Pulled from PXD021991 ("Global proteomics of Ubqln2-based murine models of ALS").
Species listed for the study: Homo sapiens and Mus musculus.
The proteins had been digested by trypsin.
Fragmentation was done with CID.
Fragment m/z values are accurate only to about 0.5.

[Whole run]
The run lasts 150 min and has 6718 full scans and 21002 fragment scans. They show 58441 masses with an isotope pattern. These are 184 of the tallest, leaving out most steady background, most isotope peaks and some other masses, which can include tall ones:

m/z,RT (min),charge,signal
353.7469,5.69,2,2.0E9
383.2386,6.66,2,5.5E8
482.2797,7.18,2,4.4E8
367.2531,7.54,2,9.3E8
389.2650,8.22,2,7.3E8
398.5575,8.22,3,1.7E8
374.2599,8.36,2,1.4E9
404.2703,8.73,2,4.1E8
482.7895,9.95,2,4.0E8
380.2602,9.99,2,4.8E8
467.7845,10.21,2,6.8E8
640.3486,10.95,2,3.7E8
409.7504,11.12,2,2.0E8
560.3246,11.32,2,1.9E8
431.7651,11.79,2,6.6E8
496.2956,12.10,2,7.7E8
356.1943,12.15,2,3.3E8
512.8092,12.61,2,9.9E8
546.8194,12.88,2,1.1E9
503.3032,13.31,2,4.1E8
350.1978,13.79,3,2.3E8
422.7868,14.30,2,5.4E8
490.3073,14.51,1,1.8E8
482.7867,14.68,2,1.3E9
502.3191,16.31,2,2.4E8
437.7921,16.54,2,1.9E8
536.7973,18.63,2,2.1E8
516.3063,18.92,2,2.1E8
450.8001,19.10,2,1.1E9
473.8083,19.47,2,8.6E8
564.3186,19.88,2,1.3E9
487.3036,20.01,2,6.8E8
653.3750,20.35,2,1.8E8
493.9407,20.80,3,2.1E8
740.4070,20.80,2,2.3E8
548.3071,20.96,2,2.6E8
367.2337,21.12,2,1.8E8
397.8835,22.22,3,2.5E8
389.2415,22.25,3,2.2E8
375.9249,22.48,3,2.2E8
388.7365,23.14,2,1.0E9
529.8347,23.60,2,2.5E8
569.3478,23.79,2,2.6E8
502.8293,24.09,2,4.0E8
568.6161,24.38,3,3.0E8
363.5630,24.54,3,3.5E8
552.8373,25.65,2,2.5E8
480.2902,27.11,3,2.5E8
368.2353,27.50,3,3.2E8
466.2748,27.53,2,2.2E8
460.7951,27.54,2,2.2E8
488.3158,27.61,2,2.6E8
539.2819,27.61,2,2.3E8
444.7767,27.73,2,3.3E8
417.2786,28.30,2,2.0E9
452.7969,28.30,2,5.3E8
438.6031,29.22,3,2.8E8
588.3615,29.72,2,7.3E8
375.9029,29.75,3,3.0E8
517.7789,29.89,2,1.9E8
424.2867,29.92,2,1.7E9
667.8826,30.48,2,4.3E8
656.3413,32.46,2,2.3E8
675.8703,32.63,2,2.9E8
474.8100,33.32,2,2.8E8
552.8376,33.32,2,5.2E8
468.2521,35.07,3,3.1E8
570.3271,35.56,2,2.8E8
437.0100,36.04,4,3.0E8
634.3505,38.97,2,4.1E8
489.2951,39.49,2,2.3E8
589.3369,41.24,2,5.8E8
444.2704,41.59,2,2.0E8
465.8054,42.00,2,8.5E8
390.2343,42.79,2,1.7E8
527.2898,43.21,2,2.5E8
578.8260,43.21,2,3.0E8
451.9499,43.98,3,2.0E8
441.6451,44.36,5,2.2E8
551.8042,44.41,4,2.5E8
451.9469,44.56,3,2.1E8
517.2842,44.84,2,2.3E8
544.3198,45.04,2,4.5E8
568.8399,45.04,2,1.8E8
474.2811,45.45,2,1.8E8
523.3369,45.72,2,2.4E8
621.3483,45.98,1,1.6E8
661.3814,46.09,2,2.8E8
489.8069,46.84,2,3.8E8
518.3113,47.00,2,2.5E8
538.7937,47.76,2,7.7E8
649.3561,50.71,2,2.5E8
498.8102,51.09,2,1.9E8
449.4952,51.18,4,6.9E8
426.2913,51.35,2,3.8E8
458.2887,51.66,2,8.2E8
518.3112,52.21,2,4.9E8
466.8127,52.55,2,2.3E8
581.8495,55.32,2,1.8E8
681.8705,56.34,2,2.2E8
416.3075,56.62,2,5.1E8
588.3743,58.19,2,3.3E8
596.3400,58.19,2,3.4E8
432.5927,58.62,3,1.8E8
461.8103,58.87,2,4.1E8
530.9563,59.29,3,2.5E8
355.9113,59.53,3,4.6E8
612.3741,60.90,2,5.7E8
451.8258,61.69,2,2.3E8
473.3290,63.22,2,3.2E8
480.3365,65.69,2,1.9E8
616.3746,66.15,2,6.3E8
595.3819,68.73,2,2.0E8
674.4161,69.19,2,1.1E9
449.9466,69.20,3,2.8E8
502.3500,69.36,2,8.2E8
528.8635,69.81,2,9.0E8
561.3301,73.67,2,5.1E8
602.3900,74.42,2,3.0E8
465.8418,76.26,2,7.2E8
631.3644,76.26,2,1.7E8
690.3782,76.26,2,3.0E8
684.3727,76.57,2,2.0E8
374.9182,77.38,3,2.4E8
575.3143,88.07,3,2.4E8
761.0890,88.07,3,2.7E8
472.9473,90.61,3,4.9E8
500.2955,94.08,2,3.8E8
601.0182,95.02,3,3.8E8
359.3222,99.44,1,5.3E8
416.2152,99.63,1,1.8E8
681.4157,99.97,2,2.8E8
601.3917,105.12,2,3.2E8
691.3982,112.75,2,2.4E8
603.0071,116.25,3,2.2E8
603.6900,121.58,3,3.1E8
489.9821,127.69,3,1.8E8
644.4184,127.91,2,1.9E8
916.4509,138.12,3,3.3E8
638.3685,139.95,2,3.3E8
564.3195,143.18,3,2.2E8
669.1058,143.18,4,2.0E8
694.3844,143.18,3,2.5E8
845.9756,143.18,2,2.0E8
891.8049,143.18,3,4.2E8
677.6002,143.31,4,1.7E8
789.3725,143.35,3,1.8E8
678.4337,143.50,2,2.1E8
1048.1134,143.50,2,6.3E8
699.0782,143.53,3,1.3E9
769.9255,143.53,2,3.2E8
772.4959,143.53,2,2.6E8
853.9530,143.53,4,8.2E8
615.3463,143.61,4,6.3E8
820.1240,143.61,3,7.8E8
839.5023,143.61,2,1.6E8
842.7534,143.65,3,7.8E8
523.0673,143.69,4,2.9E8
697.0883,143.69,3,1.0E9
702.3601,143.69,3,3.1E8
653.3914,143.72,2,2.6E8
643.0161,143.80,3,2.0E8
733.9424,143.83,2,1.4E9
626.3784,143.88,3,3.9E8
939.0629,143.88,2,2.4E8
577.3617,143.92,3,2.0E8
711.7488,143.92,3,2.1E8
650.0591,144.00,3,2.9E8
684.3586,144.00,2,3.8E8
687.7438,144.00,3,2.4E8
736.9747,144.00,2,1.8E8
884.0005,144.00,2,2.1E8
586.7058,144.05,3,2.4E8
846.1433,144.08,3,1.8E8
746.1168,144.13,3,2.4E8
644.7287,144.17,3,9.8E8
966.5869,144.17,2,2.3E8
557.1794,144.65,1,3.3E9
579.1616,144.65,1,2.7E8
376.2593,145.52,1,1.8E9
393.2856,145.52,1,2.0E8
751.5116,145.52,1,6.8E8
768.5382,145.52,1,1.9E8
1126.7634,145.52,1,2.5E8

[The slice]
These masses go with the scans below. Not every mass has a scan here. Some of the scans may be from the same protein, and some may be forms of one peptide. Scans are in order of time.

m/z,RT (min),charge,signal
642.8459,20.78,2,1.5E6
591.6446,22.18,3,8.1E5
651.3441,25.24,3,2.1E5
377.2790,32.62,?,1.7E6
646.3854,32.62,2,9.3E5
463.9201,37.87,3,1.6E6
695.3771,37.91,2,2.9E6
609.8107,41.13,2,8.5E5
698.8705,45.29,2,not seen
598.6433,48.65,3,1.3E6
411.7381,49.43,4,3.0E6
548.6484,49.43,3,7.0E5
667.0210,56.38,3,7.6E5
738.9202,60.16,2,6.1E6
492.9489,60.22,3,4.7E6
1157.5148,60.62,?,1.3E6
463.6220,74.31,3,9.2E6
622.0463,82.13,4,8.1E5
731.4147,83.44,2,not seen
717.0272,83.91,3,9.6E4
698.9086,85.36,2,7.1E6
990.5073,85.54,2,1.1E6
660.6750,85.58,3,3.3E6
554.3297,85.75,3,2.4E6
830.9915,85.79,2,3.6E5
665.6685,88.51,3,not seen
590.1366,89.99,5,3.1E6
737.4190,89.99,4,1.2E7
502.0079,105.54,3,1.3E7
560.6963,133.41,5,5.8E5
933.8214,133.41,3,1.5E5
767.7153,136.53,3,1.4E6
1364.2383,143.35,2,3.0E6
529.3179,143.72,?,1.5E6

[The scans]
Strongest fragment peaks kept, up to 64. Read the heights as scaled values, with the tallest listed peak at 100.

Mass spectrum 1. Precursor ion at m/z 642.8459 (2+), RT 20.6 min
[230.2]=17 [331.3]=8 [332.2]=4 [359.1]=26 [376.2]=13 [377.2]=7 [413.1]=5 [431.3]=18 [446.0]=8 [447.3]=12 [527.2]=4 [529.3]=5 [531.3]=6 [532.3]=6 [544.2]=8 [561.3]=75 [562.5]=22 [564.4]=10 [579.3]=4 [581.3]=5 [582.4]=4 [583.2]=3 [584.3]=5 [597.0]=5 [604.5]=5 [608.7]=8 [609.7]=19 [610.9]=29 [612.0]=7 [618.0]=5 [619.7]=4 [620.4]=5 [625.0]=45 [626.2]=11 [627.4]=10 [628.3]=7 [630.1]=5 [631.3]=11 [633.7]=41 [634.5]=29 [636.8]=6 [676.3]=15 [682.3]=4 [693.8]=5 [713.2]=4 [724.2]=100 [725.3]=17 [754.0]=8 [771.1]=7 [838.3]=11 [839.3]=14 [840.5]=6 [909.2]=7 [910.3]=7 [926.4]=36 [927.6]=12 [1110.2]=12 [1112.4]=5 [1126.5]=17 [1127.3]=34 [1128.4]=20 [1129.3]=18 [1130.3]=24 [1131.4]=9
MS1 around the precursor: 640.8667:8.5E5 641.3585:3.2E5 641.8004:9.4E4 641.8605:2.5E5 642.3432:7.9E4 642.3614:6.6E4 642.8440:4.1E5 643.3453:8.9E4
Candidate: (+229.16)-ESYDNAK(+229.16)
Assignment confidence: confident, 99%
Fragment assignments: 376.2 is y1; 447.3 is y2; 561.3 is y3; 676.3 is y4; 839.3 is y5; 926.4 is y6; 359.1 is b1; 446.0 is b2; 724.2 is b4; 838.3 is b5; 544.2 is y3-NH3; 331.3 is a1; 581.3 is a3; 633.7 is parent-H2O^2; 725.3 is b4 13C; 840.5 is y5 13C

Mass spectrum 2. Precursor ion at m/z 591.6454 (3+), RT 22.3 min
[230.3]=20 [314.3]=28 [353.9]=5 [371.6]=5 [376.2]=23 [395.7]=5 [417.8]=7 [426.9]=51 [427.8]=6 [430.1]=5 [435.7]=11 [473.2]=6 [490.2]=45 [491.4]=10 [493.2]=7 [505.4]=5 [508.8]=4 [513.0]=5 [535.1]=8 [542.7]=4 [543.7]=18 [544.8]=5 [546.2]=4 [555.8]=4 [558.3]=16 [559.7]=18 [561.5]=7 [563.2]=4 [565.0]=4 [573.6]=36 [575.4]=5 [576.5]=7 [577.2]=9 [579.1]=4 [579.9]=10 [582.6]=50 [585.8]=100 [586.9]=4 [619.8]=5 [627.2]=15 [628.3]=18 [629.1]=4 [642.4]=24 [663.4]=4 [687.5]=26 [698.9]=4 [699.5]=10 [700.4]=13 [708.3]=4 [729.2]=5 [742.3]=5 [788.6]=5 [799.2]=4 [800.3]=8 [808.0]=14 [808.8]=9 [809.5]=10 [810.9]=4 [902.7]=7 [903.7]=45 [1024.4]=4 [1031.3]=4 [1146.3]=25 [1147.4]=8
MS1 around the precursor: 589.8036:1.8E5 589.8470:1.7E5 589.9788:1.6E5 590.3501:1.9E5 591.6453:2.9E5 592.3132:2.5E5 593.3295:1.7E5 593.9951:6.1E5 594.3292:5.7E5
Candidate: (+229.16)-SLQETDQDHNK(+229.16)
Assignment confidence: confident, 99%
Fragment assignments: 376.2 is y1; 490.2 is y2; 627.2 is y3; 314.3 is y3^2; 742.3 is y4; 435.7 is y5^2; 493.2 is y6^2; 543.7 is y7^2; 430.1 is b2; 558.3 is b3; 687.5 is b4; 788.6 is b5; 903.7 is b6; 1146.3 is b8; 573.6 is b8^2; 642.4 is b9^2; 699.5 is b10^2; 426.9 is y5-H2O^2; 585.8 is parent-H2O^3; 491.4 is y2 13C; 1147.4 is b8 13C

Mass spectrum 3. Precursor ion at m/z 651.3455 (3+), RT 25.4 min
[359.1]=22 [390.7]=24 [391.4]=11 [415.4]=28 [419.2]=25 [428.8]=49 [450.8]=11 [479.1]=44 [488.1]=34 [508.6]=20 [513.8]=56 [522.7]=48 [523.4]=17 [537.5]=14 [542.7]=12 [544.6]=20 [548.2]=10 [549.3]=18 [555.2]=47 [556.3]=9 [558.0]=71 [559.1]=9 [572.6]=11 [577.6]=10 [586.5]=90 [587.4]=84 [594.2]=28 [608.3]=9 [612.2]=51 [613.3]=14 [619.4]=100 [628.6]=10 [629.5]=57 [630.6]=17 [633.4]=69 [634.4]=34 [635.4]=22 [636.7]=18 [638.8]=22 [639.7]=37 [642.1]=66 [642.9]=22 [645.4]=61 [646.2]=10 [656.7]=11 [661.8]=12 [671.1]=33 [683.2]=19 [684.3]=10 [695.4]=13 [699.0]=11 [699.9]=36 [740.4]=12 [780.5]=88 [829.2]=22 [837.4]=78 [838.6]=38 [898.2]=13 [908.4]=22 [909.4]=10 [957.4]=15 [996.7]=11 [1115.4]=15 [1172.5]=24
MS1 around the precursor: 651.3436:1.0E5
Candidate: (+229.16)-RGSP(+15.99)GEAGSAGPAGPP(+15.99)GLR
Assignment confidence: likely, 70%
Fragment assignments: 555.2 is y5; 612.2 is y6; 683.2 is y7; 780.5 is y8; 390.7 is y8^2; 837.4 is y9; 419.2 is y9^2; 908.4 is y10; 829.2 is b6; 450.8 is b7^2; 957.4 is b8; 479.1 is b8^2; 522.7 is b9^2; 1115.4 is b10; 558.0 is b10^2; 1172.5 is b11; 671.1 is b13^2; 594.2 is y6-H2O; 549.3 is b10-H2O^2; 661.8 is b13-H2O^2; 645.4 is parent-H2O^3; 556.3 is y5 13C; 613.3 is y6 13C; 684.3 is y7 13C; 838.6 is y9 13C; 909.4 is y10 13C

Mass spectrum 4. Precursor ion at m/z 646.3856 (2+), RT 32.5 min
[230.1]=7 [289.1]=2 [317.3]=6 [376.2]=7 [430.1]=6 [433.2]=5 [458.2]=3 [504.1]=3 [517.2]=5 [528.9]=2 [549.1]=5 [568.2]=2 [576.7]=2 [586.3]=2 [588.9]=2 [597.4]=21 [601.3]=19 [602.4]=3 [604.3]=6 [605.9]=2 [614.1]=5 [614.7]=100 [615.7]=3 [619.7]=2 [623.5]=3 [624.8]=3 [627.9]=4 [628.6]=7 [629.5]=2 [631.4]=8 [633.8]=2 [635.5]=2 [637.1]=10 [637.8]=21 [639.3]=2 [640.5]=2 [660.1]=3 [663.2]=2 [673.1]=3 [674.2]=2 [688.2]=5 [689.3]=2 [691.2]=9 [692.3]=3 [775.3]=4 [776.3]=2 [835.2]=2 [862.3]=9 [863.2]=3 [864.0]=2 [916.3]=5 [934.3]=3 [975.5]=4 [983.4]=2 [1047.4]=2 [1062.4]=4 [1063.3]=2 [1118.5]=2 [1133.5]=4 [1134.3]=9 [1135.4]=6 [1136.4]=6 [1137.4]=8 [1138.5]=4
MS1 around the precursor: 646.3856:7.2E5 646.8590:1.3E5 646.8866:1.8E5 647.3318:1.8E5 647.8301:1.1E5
Candidate: (+229.16)-SISSSPQK(+229.16)
Assignment confidence: confident, 99%
Fragment assignments: 376.2 is y1; 504.1 is y2; 601.3 is y3; 688.2 is y4; 775.3 is y5; 862.3 is y6; 975.5 is y7; 430.1 is b2; 517.2 is b3; 604.3 is b4; 691.2 is b5; 916.3 is b7; 586.3 is b4-H2O; 673.1 is b5-H2O; 289.1 is a1; 637.1 is parent-H2O^2; 602.4 is y3 13C; 689.3 is y4 13C; 692.3 is b5 13C; 776.3 is y5 13C; 863.2 is y6 13C

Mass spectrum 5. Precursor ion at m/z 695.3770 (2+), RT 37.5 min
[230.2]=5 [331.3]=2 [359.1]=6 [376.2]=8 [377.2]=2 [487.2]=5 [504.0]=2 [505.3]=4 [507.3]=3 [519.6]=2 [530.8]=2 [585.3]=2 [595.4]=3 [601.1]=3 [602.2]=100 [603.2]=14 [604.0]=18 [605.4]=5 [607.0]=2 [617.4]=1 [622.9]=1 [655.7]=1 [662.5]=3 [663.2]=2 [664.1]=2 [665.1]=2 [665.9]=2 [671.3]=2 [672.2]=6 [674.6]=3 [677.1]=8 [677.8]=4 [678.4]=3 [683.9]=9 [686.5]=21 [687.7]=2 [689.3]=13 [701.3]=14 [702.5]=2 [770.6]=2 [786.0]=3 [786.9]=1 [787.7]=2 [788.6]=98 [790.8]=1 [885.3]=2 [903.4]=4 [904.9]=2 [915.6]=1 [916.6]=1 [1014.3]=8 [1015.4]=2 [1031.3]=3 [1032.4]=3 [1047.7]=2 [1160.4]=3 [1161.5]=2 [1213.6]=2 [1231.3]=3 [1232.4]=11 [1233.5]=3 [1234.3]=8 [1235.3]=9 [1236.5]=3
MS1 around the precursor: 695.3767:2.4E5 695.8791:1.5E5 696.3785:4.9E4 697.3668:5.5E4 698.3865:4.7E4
Candidate: (+229.16)-EQDSPPMK(+229.16)
Assignment confidence: confident, 99%
Fragment assignments: 376.2 is y1; 507.3 is y2; 701.3 is y4; 903.4 is y6; 487.2 is b2; 602.2 is b3; 689.3 is b4; 1014.3 is b7; 585.3 is b3-NH3; 671.3 is b4-H2O; 672.2 is b4-NH3; 686.5 is parent-H2O^2; 377.2 is y1 13C; 603.2 is b3 13C; 702.5 is y4 13C; 1015.4 is b7 13C

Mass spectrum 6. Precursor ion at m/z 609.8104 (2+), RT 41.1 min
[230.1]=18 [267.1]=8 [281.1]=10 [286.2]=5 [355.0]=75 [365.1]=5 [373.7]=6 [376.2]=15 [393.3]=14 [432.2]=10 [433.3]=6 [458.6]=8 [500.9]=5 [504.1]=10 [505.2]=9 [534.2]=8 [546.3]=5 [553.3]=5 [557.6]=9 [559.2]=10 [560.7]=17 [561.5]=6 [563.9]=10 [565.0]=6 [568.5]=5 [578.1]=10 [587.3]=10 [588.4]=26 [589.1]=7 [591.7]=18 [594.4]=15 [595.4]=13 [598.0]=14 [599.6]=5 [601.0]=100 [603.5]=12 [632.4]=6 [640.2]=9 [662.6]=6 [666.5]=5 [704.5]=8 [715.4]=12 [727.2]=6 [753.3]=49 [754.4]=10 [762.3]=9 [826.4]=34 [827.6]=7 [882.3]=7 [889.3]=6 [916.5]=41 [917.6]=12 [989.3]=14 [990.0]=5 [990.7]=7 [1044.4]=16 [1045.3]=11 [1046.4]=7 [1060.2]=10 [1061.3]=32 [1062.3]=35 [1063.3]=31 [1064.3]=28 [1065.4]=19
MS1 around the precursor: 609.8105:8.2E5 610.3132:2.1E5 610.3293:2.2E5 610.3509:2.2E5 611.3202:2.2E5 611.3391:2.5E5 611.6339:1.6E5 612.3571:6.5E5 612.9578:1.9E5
Candidate: (+229.16)-YC(+57.02)SLYQR
Assignment confidence: confident, 98%
Fragment assignments: 666.5 is y5; 826.4 is y6; 393.3 is b1; 553.3 is b2; 640.2 is b3; 753.3 is b4; 916.5 is b5; 1044.4 is b6; 286.2 is y2-NH3; 365.1 is a1; 601.0 is parent-H2O^2; 754.4 is b4 13C; 917.6 is b5 13C; 1045.3 is b6 13C

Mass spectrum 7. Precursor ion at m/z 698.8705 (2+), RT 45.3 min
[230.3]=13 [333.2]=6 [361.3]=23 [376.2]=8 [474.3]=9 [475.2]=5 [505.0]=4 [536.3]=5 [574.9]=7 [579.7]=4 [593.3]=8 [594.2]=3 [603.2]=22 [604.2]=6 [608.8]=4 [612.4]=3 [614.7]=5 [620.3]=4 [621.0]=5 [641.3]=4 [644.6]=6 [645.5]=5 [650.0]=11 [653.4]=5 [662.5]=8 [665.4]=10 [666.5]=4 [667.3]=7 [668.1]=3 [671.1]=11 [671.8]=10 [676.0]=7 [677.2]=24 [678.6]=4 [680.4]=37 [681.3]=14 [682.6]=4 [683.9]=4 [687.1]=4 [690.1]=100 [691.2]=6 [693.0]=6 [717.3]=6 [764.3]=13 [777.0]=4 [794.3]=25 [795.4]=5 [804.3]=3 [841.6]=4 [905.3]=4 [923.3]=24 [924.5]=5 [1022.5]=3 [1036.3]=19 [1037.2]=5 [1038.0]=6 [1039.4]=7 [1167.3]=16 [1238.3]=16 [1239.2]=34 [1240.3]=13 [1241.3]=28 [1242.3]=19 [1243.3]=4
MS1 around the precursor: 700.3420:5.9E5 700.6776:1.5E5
Candidate: (+229.16)-MLENSGC(+57.02)K(+229.16)
Assignment confidence: confident, 99%
Fragment assignments: 376.2 is y1; 536.3 is y2; 593.3 is y3; 680.4 is y4; 794.3 is y5; 923.3 is y6; 1036.3 is y7; 361.3 is b1; 474.3 is b2; 603.2 is b3; 717.3 is b4; 804.3 is b5; 905.3 is y6-H2O; 333.2 is a1; 690.1 is parent-H2O^2; 594.2 is y3 13C; 604.2 is b3 13C; 681.3 is y4 13C; 795.4 is y5 13C; 924.5 is y6 13C; 1037.2 is y7 13C

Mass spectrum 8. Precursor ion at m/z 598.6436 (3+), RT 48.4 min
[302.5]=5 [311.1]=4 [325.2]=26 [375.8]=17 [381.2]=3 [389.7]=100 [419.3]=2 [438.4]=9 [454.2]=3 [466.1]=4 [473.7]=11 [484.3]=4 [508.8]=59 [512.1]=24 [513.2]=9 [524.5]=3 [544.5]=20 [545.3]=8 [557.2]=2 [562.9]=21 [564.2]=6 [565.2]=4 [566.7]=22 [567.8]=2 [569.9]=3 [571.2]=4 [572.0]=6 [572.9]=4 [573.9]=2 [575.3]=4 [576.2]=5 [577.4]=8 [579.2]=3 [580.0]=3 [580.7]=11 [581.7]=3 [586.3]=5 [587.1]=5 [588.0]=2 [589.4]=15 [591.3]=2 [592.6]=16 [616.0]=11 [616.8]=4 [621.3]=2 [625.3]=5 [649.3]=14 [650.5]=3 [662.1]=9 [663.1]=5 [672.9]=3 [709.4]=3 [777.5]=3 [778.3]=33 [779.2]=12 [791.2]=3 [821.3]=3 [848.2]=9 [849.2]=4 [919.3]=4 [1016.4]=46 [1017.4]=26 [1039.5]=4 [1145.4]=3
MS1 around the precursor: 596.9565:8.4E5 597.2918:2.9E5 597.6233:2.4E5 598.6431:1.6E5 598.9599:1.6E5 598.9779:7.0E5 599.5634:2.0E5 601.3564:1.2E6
Candidate: (+229.16)-GPQHEPAGEVGSFPR
Assignment confidence: confident, 99%
Fragment assignments: 662.1 is y6; 791.2 is y7; 848.2 is y8; 919.3 is y9; 1016.4 is y10; 508.8 is y10^2; 1145.4 is y11; 512.1 is b3; 649.3 is b4; 325.2 is b4^2; 778.3 is b5; 389.7 is b5^2; 438.4 is b6^2; 473.7 is b7^2; 566.7 is b9^2; 616.0 is b10^2; 592.6 is parent-H2O^3; 513.2 is b3 13C; 663.1 is y6 13C; 779.2 is b5 13C; 849.2 is y8 13C; 1017.4 is y10 13C

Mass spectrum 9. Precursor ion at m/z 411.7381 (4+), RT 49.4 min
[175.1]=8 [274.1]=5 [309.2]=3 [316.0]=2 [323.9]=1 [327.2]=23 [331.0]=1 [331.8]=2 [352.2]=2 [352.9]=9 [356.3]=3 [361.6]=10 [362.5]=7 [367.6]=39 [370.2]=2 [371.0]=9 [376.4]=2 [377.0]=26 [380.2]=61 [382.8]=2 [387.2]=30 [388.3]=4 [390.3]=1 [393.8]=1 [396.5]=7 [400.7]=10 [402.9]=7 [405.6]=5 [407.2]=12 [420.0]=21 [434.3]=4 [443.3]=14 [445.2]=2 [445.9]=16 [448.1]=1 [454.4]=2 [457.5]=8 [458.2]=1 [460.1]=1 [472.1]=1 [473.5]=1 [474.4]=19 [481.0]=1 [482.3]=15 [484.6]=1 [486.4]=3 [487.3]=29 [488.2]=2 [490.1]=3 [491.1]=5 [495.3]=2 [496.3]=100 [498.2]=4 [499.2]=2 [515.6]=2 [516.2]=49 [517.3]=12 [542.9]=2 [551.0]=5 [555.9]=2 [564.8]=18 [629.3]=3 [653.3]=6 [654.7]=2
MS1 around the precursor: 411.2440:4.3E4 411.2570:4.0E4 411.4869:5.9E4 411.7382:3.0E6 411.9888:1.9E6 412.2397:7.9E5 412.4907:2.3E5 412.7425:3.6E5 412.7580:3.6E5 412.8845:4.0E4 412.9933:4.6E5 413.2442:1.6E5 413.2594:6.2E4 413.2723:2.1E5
Candidate: (+229.16)-K(+229.16)GDMTHELVR
Assignment confidence: confident, 99%
Fragment assignments: 175.1 is y1; 274.1 is y2; 387.2 is y3; 516.2 is y4; 653.3 is y5; 327.2 is y5^2; 443.3 is y7^2; 380.2 is b3^2; 445.9 is b4^2; 496.3 is b5^2; 564.8 is b6^2; 377.0 is b6^3; 629.3 is b7^2; 420.0 is b7^3; 487.3 is b5-H2O^2; 407.2 is parent-H2O^4; 388.3 is y3 13C; 517.3 is y4 13C

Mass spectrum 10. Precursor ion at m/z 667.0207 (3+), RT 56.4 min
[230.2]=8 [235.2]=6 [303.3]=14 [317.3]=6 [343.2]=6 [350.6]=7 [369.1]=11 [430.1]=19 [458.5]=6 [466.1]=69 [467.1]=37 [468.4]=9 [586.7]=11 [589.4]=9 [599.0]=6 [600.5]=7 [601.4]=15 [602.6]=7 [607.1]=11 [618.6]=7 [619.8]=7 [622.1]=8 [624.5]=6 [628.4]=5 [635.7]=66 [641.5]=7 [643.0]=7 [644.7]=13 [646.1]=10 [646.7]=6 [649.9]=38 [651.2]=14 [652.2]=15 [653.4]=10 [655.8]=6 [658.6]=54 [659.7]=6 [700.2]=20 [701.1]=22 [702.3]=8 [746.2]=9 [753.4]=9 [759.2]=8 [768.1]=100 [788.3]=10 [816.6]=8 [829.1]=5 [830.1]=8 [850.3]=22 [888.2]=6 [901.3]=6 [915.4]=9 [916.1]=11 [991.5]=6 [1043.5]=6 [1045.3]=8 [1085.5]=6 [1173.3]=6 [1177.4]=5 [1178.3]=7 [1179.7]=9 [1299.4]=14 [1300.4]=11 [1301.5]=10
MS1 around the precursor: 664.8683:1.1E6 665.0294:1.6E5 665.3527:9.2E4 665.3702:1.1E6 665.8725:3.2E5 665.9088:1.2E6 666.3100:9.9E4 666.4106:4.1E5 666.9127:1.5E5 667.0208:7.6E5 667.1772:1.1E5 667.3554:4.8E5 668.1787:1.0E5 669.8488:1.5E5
Candidate: (+229.16)-GLNSWQQQQPHPPPR
Assignment confidence: probable, 90%
Fragment assignments: 369.1 is y3; 466.1 is y4; 700.2 is y6; 350.6 is y6^2; 607.1 is y10^2; 601.4 is b4; 915.4 is b6; 1043.5 is b7; 586.7 is b8^2; 1299.4 is b9; 649.9 is b9^2; 602.6 is b4 13C; 1300.4 is b9 13C

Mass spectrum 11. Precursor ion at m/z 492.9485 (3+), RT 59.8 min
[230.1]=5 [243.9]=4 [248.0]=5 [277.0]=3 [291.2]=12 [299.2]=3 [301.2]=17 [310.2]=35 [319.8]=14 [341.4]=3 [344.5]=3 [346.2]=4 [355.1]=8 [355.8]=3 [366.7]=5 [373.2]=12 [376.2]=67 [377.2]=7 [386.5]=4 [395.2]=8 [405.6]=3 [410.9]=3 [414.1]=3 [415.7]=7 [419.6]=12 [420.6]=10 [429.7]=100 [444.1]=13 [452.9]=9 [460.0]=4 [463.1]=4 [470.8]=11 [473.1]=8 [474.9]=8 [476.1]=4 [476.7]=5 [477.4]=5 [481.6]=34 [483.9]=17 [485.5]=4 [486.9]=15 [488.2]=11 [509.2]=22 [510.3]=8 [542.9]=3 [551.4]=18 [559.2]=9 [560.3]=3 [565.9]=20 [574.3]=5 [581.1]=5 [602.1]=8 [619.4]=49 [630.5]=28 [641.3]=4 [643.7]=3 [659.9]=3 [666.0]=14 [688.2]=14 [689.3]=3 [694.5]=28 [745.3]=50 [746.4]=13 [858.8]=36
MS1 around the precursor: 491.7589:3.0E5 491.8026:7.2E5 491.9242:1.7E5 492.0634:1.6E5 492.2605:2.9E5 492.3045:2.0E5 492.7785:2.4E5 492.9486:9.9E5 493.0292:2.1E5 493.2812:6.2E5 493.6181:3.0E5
Candidate: (+229.16)-ETVEGLQDK(+229.16)
Assignment confidence: confident, 99%
Fragment assignments: 376.2 is y1; 619.4 is y3; 310.2 is y3^2; 366.7 is y4^2; 395.2 is y5^2; 509.2 is y7^2; 559.2 is b3; 688.2 is b4; 745.3 is b5; 373.2 is b5^2; 429.7 is b6^2; 486.9 is parent-H2O^3; 377.2 is y1 13C; 560.3 is b3 13C; 689.3 is b4 13C; 746.4 is b5 13C

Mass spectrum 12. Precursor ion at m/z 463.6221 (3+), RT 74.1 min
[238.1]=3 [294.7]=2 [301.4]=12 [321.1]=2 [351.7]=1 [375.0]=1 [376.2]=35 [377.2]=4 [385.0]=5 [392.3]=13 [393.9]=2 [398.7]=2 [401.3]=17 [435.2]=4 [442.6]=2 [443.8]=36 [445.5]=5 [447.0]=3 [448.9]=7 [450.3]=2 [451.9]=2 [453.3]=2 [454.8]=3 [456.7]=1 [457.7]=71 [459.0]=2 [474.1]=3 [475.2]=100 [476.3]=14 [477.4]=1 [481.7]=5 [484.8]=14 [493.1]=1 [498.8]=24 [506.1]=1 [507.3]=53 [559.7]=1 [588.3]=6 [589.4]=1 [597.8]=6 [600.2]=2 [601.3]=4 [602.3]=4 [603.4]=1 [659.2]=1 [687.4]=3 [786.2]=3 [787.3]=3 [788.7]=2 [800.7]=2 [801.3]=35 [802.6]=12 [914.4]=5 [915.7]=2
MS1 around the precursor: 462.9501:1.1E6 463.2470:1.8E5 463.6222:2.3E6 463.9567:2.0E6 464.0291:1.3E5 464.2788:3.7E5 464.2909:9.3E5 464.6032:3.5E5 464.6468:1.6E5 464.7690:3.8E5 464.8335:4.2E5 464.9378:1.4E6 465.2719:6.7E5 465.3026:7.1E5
Candidate: (+229.16)-LEQSNIVK(+229.16)
Assignment confidence: confident, 98%
Fragment assignments: 376.2 is y1; 475.2 is y2; 238.1 is y2^2; 588.3 is y3; 294.7 is y3^2; 600.2 is b3; 687.4 is b4; 801.3 is b5; 401.3 is b5^2; 914.4 is b6; 507.3 is b7^2; 392.3 is b5-H2O^2; 498.8 is b7-H2O^2 or b7-NH3^2; 377.2 is y1 13C; 476.3 is y2 13C; 589.4 is y3 13C

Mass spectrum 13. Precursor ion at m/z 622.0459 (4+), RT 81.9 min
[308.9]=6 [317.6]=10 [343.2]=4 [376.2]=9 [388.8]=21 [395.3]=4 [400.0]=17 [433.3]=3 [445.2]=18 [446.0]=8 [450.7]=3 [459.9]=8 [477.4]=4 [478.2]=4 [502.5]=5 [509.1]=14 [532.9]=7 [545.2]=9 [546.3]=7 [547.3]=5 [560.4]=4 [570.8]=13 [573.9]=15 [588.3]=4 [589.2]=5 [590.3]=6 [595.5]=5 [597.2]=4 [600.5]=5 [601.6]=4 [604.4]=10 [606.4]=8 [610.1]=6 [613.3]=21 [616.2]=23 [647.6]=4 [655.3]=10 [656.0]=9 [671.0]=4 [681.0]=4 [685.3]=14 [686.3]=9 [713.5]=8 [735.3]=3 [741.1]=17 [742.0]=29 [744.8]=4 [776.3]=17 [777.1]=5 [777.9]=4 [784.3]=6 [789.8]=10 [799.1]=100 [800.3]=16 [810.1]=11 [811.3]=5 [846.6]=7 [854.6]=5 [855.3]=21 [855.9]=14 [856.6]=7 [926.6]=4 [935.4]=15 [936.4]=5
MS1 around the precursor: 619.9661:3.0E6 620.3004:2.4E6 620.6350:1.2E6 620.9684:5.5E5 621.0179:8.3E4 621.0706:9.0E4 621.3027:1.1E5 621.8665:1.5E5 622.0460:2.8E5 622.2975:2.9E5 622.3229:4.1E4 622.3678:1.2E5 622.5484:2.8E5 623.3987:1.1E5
Candidate: (+229.16)-TTLAC(+57.02)LN(+0.98)GDYEVEPGHGHER
Assignment confidence: probable, 90%
Fragment assignments: 509.1 is y9^2; 573.9 is y10^2; 655.3 is y11^2; 741.1 is y13^2; 799.1 is y14^2; 855.3 is y15^2; 570.8 is y15^3; 935.4 is y16^2; 685.3 is y18^3; 545.2 is b3; 616.2 is b4; 776.3 is b5

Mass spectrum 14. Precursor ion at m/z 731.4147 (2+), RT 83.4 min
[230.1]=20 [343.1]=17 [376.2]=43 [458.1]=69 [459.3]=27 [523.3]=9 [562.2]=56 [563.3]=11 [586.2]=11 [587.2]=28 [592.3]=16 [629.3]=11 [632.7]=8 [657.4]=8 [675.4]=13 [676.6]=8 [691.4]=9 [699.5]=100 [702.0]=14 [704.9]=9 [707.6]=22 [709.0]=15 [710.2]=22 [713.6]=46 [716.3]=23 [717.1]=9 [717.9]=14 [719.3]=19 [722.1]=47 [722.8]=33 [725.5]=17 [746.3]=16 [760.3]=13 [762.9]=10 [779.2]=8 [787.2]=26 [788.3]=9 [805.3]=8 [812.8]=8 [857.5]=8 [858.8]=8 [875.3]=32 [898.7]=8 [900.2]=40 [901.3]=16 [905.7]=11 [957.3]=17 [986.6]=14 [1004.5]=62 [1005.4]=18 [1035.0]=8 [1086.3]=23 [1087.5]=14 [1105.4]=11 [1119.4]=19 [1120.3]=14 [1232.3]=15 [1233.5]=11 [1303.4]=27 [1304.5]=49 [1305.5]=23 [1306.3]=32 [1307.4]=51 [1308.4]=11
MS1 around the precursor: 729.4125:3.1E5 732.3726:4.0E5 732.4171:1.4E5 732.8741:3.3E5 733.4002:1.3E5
Candidate: (+229.16)-LDEEALGEK(+229.16)
Assignment confidence: confident, 99%
Fragment assignments: 376.2 is y1; 562.2 is y3; 675.4 is y4; 746.3 is y5; 875.3 is y6; 1004.5 is y7; 1119.4 is y8; 343.1 is b1; 458.1 is b2; 587.2 is b3; 716.3 is b4; 787.2 is b5; 900.2 is b6; 957.3 is b7; 1086.3 is b8; 657.4 is y4-H2O; 722.1 is parent-H2O^2; 459.3 is b2 13C; 563.3 is y3 13C; 788.3 is b5 13C; 901.3 is b6 13C; 1005.4 is y7 13C; 1087.5 is b8 13C; 1120.3 is y8 13C

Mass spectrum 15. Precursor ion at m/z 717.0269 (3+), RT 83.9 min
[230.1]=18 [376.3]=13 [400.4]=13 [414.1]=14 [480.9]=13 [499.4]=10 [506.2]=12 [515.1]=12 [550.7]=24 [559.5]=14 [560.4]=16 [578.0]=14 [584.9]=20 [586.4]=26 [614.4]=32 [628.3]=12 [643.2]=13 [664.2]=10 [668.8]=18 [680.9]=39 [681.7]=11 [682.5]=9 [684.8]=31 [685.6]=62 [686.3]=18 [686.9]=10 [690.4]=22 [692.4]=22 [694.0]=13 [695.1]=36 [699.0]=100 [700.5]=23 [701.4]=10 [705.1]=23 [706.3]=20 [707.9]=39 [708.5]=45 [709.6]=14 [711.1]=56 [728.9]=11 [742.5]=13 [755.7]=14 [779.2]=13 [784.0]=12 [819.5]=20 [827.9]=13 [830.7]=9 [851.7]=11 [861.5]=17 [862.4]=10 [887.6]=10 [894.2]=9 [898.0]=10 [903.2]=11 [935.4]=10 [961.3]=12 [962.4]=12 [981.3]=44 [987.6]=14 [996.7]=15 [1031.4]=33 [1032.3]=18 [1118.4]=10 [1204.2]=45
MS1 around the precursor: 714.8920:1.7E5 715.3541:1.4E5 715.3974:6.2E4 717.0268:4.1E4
Candidate: (+229.16)-YLPEEVAHSDISETSSR
Assignment confidence: confident, 98%
Fragment assignments: 779.2 is y7; 981.3 is y9; 1118.4 is y10; 506.2 is b2; 861.5 is b5; 1031.4 is b7; 584.9 is b8^2; 628.3 is b9^2; 685.6 is b10^2; 742.5 is b11^2; 711.1 is parent-H2O^3; 862.4 is b5 13C; 1032.3 is b7 13C

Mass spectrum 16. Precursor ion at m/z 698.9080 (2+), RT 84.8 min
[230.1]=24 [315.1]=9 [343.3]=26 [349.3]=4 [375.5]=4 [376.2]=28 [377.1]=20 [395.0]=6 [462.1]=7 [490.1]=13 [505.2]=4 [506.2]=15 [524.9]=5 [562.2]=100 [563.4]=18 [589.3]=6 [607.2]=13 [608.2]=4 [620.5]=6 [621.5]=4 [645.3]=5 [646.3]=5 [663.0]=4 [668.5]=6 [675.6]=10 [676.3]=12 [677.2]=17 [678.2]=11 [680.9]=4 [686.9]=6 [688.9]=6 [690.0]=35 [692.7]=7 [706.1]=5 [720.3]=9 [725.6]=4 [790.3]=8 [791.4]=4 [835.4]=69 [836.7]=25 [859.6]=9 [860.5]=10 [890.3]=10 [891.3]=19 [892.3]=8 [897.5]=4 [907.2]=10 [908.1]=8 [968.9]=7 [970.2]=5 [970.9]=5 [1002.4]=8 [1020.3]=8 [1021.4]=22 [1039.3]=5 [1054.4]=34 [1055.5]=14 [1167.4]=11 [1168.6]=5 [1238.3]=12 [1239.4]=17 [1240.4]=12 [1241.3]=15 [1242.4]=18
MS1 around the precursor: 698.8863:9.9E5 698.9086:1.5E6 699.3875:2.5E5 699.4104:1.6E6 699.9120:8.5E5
Candidate: (+229.16)-IYTIDGEK(+229.16)
Assignment confidence: confident, 99%
Fragment assignments: 376.2 is y1; 505.2 is y2; 562.2 is y3; 677.2 is y4; 790.3 is y5; 891.3 is y6; 1054.4 is y7; 343.3 is b1; 506.2 is b2; 607.2 is b3; 720.3 is b4; 835.4 is b5; 1021.4 is b7; 589.3 is b3-H2O; 315.1 is a1; 690.0 is parent-H2O^2; 563.4 is y3 13C; 608.2 is b3 13C; 791.4 is y5 13C; 1055.5 is y7 13C

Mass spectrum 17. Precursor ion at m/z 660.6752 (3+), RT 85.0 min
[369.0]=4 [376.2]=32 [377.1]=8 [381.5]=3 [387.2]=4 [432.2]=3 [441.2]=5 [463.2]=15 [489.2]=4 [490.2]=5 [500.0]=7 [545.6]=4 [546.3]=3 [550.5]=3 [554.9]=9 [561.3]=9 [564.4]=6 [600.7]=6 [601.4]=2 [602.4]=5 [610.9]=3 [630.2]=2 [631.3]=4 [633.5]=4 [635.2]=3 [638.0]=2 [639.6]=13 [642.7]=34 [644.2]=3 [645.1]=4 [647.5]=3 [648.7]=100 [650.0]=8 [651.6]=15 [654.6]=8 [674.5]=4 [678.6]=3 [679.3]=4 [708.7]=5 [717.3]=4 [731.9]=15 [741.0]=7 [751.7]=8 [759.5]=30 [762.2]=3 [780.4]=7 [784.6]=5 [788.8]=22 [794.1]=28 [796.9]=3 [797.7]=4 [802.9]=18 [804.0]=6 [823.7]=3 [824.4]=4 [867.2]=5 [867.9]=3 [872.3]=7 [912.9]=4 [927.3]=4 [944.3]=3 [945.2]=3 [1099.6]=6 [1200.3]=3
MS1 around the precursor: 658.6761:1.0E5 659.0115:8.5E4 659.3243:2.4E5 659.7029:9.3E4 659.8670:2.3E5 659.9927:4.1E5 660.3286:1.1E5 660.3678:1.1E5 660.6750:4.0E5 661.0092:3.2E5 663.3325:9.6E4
Candidate: NNSAIDSGINLTTDTSK(+229.16)
Assignment confidence: confident, 99%
Fragment assignments: 376.2 is y1; 463.2 is y2; 564.4 is y3; 679.3 is y4; 780.4 is y5; 554.9 is y8^2; 639.6 is y10^2; 741.0 is y12^2; 797.7 is y13^2; 387.2 is b4; 872.3 is b9; 1099.6 is b11; 651.6 is b13^2; 759.5 is b15^2; 802.9 is b16^2; 731.9 is y12-H2O^2; 642.7 is b13-H2O^2; 794.1 is b16-H2O^2; 788.8 is y13-H2O^2 or y13-NH3^2; 377.1 is y1 13C

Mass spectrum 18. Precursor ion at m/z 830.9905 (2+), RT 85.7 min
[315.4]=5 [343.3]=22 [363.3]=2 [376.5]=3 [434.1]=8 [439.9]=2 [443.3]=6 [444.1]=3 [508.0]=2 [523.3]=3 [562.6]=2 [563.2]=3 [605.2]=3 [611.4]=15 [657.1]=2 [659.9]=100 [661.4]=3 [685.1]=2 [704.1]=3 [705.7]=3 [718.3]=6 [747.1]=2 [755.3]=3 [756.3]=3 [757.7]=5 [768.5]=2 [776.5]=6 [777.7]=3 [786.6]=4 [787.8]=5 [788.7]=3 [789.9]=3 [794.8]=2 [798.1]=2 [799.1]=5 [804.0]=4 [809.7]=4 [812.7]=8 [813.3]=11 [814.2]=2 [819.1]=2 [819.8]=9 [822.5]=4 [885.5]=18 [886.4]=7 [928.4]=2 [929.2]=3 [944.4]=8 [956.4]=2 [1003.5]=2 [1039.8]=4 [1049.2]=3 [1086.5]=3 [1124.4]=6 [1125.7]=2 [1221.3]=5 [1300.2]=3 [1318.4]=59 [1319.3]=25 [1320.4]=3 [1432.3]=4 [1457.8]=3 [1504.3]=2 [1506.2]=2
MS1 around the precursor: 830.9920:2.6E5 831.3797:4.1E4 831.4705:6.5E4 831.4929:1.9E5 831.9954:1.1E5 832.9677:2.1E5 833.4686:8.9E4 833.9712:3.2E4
Candidate: (+229.16)-LPPPAAPPPAPPPGR
Assignment confidence: probable, 95%
Fragment assignments: 523.3 is y5; 885.5 is y9; 443.3 is y9^2; 956.4 is y10; 1124.4 is y12; 611.4 is y13^2; 1318.4 is y14; 659.9 is y14^2; 343.3 is b1; 776.5 is b6; 777.7 is b6 13C; 886.4 is y9 13C; 1319.3 is y14 13C

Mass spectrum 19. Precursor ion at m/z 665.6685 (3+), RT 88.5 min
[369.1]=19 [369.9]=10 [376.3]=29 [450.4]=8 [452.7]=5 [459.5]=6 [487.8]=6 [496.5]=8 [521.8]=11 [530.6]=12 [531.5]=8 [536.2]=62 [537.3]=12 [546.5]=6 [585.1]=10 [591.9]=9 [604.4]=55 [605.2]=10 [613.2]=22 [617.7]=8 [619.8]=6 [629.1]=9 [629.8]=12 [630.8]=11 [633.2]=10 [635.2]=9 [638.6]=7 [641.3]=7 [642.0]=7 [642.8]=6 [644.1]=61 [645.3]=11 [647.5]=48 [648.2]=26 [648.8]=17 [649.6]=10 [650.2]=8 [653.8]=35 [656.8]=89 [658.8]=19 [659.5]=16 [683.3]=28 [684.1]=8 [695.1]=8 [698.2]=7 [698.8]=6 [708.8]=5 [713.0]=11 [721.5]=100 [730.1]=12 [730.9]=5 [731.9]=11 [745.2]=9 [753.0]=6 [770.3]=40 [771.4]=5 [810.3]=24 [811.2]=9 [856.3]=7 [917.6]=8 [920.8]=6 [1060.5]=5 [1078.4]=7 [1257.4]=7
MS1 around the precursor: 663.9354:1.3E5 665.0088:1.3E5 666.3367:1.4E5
Candidate: (+229.16)-AQTSSAESSFSFC(+57.02)K(+229.16)
Assignment confidence: confident, 99%
Fragment assignments: 376.3 is y1; 536.2 is y2; 683.3 is y3; 770.3 is y4; 546.5 is y7^2; 452.7 is b7^2; 1078.4 is b9; 613.2 is b10^2; 656.8 is b11^2; 810.3 is b13^2; 1060.5 is b9-H2O; 604.4 is b10-H2O^2; 721.5 is b12-H2O^2; 537.3 is y2 13C; 684.1 is y3 13C; 771.4 is y4 13C

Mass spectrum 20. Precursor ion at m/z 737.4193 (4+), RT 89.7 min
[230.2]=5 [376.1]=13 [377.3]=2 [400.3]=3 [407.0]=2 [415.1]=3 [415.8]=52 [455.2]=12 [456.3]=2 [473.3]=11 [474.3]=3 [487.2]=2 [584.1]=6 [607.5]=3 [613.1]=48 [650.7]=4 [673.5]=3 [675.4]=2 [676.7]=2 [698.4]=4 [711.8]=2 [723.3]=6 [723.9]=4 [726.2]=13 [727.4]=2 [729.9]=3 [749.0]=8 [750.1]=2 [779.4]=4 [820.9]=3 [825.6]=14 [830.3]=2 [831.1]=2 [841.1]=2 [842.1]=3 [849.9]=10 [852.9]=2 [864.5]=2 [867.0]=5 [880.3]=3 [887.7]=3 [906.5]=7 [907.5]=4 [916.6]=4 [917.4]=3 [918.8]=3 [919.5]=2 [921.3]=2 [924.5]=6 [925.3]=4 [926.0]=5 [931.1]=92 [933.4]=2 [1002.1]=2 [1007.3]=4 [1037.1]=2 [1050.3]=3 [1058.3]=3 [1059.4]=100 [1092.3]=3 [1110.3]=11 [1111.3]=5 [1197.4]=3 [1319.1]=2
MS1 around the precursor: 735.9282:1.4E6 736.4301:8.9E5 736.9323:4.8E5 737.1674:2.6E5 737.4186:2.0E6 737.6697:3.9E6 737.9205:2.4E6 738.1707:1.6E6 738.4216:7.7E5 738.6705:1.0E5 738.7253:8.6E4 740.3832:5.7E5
Candidate: (+229.16)-GLSYETTESPRPVGQVADK(+229.16)PK(+229.16)
Assignment confidence: confident, 99%
Fragment assignments: 376.1 is y1; 473.3 is y2; 415.8 is y3^2; 749.0 is y10^2; 613.1 is y13^3; 849.9 is y19^3; 400.3 is b2; 487.2 is b3; 779.4 is b5; 880.3 is b6; 1110.3 is b8; 1197.4 is b9; 726.2 is b11^2; 916.6 is b15^2; 1059.4 is b18^2; 825.6 is b19^3; 455.2 is y2-H2O; 377.3 is y1 13C; 474.3 is y2 13C; 1111.3 is b8 13C

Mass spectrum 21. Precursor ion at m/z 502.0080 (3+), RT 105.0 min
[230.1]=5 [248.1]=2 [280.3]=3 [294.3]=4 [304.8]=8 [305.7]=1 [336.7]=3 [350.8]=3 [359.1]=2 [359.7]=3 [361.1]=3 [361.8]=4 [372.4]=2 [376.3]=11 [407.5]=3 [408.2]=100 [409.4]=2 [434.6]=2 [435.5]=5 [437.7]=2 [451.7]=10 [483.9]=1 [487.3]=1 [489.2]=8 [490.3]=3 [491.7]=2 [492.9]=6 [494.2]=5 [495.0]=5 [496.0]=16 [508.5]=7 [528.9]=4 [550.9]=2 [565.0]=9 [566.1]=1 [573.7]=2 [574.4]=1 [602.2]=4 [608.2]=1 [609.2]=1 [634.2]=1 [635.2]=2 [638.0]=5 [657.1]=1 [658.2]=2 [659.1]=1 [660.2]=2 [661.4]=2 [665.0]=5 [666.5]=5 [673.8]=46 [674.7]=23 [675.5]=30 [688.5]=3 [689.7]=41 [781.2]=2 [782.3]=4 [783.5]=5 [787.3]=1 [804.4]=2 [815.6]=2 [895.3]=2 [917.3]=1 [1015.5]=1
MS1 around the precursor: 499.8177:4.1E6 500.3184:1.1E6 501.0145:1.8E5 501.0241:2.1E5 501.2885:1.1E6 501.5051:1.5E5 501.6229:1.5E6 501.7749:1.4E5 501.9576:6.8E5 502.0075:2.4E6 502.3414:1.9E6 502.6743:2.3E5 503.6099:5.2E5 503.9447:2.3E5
Candidate: (+229.16)-K(+229.16)LDSLLK(+229.16)
Assignment confidence: possible, 40%
Could also be: (+229.16)-K(+229.16)IDSLLK(+229.16) [possible, 40%]; (+229.16)-K(+229.16)LDSLIK(+229.16) [unlikely, 10%]
Mass alone cannot separate the I and L versions.
Fragment assignments, assuming the first: 376.3 is y1; 489.2 is y2; 689.7 is y4; 804.4 is y5; 294.3 is b1^2; 350.8 is b2^2; 408.2 is b3^2; 451.7 is b4^2; 508.5 is b5^2; 565.0 is b6^2; 496.0 is parent-H2O^3; 490.3 is y2 13C

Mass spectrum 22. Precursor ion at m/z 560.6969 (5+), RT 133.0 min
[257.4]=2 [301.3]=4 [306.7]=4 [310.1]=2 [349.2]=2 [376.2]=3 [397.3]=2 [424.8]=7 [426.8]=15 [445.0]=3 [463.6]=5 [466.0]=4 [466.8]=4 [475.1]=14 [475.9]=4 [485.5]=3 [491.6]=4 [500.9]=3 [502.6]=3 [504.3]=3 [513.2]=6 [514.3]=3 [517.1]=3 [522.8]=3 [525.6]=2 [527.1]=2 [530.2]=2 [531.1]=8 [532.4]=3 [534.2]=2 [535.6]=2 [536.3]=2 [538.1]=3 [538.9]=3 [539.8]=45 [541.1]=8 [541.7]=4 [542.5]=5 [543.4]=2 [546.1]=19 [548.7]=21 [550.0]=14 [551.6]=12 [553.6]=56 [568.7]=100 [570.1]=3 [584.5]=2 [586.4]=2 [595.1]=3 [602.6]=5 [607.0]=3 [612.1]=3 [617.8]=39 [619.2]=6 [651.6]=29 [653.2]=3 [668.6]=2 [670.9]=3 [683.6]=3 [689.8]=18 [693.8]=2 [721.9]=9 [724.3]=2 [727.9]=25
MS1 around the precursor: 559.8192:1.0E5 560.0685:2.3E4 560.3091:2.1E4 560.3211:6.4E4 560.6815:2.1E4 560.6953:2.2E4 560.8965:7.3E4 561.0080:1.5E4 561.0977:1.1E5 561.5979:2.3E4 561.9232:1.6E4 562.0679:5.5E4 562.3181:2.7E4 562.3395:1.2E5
Candidate: (+229.16)-SQSSNDTFPTAMHIAAAVEVHK(+229.16)
Assignment confidence: confident, 98%
Fragment assignments: 376.2 is y1; 568.7 is y14^3; 617.8 is y15^3; 651.6 is y16^3; 689.8 is y17^3; 727.9 is y18^3; 532.4 is b3; 504.3 is a3

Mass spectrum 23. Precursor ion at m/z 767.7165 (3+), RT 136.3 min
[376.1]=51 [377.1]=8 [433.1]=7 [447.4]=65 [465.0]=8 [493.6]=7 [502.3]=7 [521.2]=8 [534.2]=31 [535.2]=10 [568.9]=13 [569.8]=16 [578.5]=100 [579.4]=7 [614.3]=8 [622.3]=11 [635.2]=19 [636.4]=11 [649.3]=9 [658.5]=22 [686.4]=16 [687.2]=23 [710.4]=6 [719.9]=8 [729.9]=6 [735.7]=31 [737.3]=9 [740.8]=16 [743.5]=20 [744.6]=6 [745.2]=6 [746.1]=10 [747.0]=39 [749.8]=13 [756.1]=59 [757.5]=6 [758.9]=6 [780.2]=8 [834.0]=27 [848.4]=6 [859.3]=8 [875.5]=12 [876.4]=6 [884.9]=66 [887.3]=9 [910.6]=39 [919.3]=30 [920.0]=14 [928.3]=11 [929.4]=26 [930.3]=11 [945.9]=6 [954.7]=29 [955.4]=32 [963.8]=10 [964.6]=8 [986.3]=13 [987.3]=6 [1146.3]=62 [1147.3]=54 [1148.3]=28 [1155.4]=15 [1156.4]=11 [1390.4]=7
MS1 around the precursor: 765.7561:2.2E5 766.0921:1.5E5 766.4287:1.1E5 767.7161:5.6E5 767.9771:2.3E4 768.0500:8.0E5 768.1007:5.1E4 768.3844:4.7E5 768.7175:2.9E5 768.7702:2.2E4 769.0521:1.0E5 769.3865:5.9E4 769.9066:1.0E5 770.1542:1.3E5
Candidate: (+229.16)-ALAEEWGC(+57.02)PFM(+15.99)ETSAK(+229.16)
Assignment confidence: confident, 99%
Fragment assignments: 376.1 is y1; 447.4 is y2; 534.2 is y3; 635.2 is y4; 1155.4 is y8; 578.5 is y8^2; 658.5 is y9^2; 780.2 is y11^2; 614.3 is b4; 743.5 is b5; 929.4 is b6; 986.3 is b7; 1146.3 is b8; 622.3 is b9^2; 1390.4 is b10; 834.0 is b12^2; 928.3 is b14^2; 963.8 is b15^2; 649.3 is y9-H2O^2; 875.5 is b13-H2O^2; 377.1 is y1 13C; 535.2 is y3 13C; 744.6 is b5 13C; 930.3 is b6 13C; 987.3 is b7 13C; 1147.3 is b8 13C; 1156.4 is y8 13C

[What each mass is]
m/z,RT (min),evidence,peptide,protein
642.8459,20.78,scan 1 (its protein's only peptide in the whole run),(+229.16)-ESYDNAK(+229.16),Atrnl1 (rests on one peptide)
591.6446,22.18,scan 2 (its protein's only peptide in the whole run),(+229.16)-SLQETDQDHNK(+229.16),Usp45 (rests on one peptide)
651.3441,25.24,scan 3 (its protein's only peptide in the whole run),(+229.16)-RGSP(+15.99)GEAGSAGPAGPP(+15.99)GLR (uncertain),"Col1a2, if the peptide is right (rests on one peptide)"
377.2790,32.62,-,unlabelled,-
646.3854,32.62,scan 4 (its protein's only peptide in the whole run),(+229.16)-SISSSPQK(+229.16),Ubap2l (rests on one peptide)
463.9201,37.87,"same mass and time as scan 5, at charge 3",(+229.16)-EQDSPPMK(+229.16),Rtn1
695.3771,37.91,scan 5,(+229.16)-EQDSPPMK(+229.16),Rtn1
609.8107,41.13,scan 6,(+229.16)-YC(+57.02)SLYQR,Cul9
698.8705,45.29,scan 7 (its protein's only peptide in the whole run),(+229.16)-MLENSGC(+57.02)K(+229.16),Phlda1 (rests on one peptide)
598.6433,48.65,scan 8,(+229.16)-GPQHEPAGEVGSFPR,Cul9
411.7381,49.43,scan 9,(+229.16)-K(+229.16)GDMTHELVR,Tns1
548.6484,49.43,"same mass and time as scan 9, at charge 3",(+229.16)-K(+229.16)GDMTHELVR,Tns1
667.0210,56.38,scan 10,(+229.16)-GLNSWQQQQPHPPPR,Tns1
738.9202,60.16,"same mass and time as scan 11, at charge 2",(+229.16)-ETVEGLQDK(+229.16),Clip2
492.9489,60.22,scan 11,(+229.16)-ETVEGLQDK(+229.16),Clip2
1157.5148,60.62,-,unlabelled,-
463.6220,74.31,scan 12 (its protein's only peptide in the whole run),(+229.16)-LEQSNIVK(+229.16),Fkbp4 (rests on one peptide)
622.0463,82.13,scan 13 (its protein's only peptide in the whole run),(+229.16)-TTLAC(+57.02)LN(+0.98)GDYEVEPGHGHER,Adcy1 (rests on one peptide)
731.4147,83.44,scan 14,(+229.16)-LDEEALGEK(+229.16),Cul9
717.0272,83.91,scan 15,(+229.16)-YLPEEVAHSDISETSSR,Grin2a
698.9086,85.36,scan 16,(+229.16)-IYTIDGEK(+229.16),Grin2a
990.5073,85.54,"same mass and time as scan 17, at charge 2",NNSAIDSGINLTTDTSK(+229.16),Atp2b2
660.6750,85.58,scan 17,NNSAIDSGINLTTDTSK(+229.16),Atp2b2
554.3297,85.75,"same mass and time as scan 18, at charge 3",(+229.16)-LPPPAAPPPAPPPGR,Fxr2
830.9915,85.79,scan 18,(+229.16)-LPPPAAPPPAPPPGR,Fxr2
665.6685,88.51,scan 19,(+229.16)-AQTSSAESSFSFC(+57.02)K(+229.16),Mad1l1
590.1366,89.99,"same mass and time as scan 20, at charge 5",(+229.16)-GLSYETTESPRPVGQVADK(+229.16)PK(+229.16),Rtn1
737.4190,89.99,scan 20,(+229.16)-GLSYETTESPRPVGQVADK(+229.16)PK(+229.16),Rtn1
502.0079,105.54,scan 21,(+229.16)-K(+229.16)LDSLLK(+229.16) (I or L uncertain),Clip2 (or a close relative)
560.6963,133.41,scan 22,(+229.16)-SQSSNDTFPTAMHIAAAVEVHK(+229.16),Fh
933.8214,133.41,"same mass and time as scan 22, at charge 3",(+229.16)-SQSSNDTFPTAMHIAAAVEVHK(+229.16),Fh
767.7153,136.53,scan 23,(+229.16)-ALAEEWGC(+57.02)PFM(+15.99)ETSAK(+229.16),Rap2a
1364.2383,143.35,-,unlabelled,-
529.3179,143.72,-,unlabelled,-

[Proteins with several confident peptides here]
- Scans 5 and 20: 2 peptides of Reticulon-1 (Rtn1, Q8K0T0). These scans cover residues 365-385 and 484-491 of its 780 residues.
- Scans 6, 8 and 14: 3 peptides of Cullin-9 (Cul9, Q80TT8). These scans cover residues 88-102, 527-535 and 1505-1511 of its 2530 residues.
- Scans 9 and 10: 2 peptides of Tensin-1 (Tns1, E9Q0S6). These scans cover residues 817-831 and 1669-1678 of its 1888 residues.
- Scans 11 and 21: 2 peptides of CAP-Gly domain-containing linker protein 2 (Clip2, Q9Z0H8). These scans cover residues 824-832 and 867-873 of its 1047 residues. 1 of the peptides could also come from a close relative.
- Scans 15 and 16: 2 peptides of Glutamate receptor ionotropic, NMDA 2A (Grin2a, P35436). These scans cover residues 1051-1067 and 1117-1124 of its 1464 residues.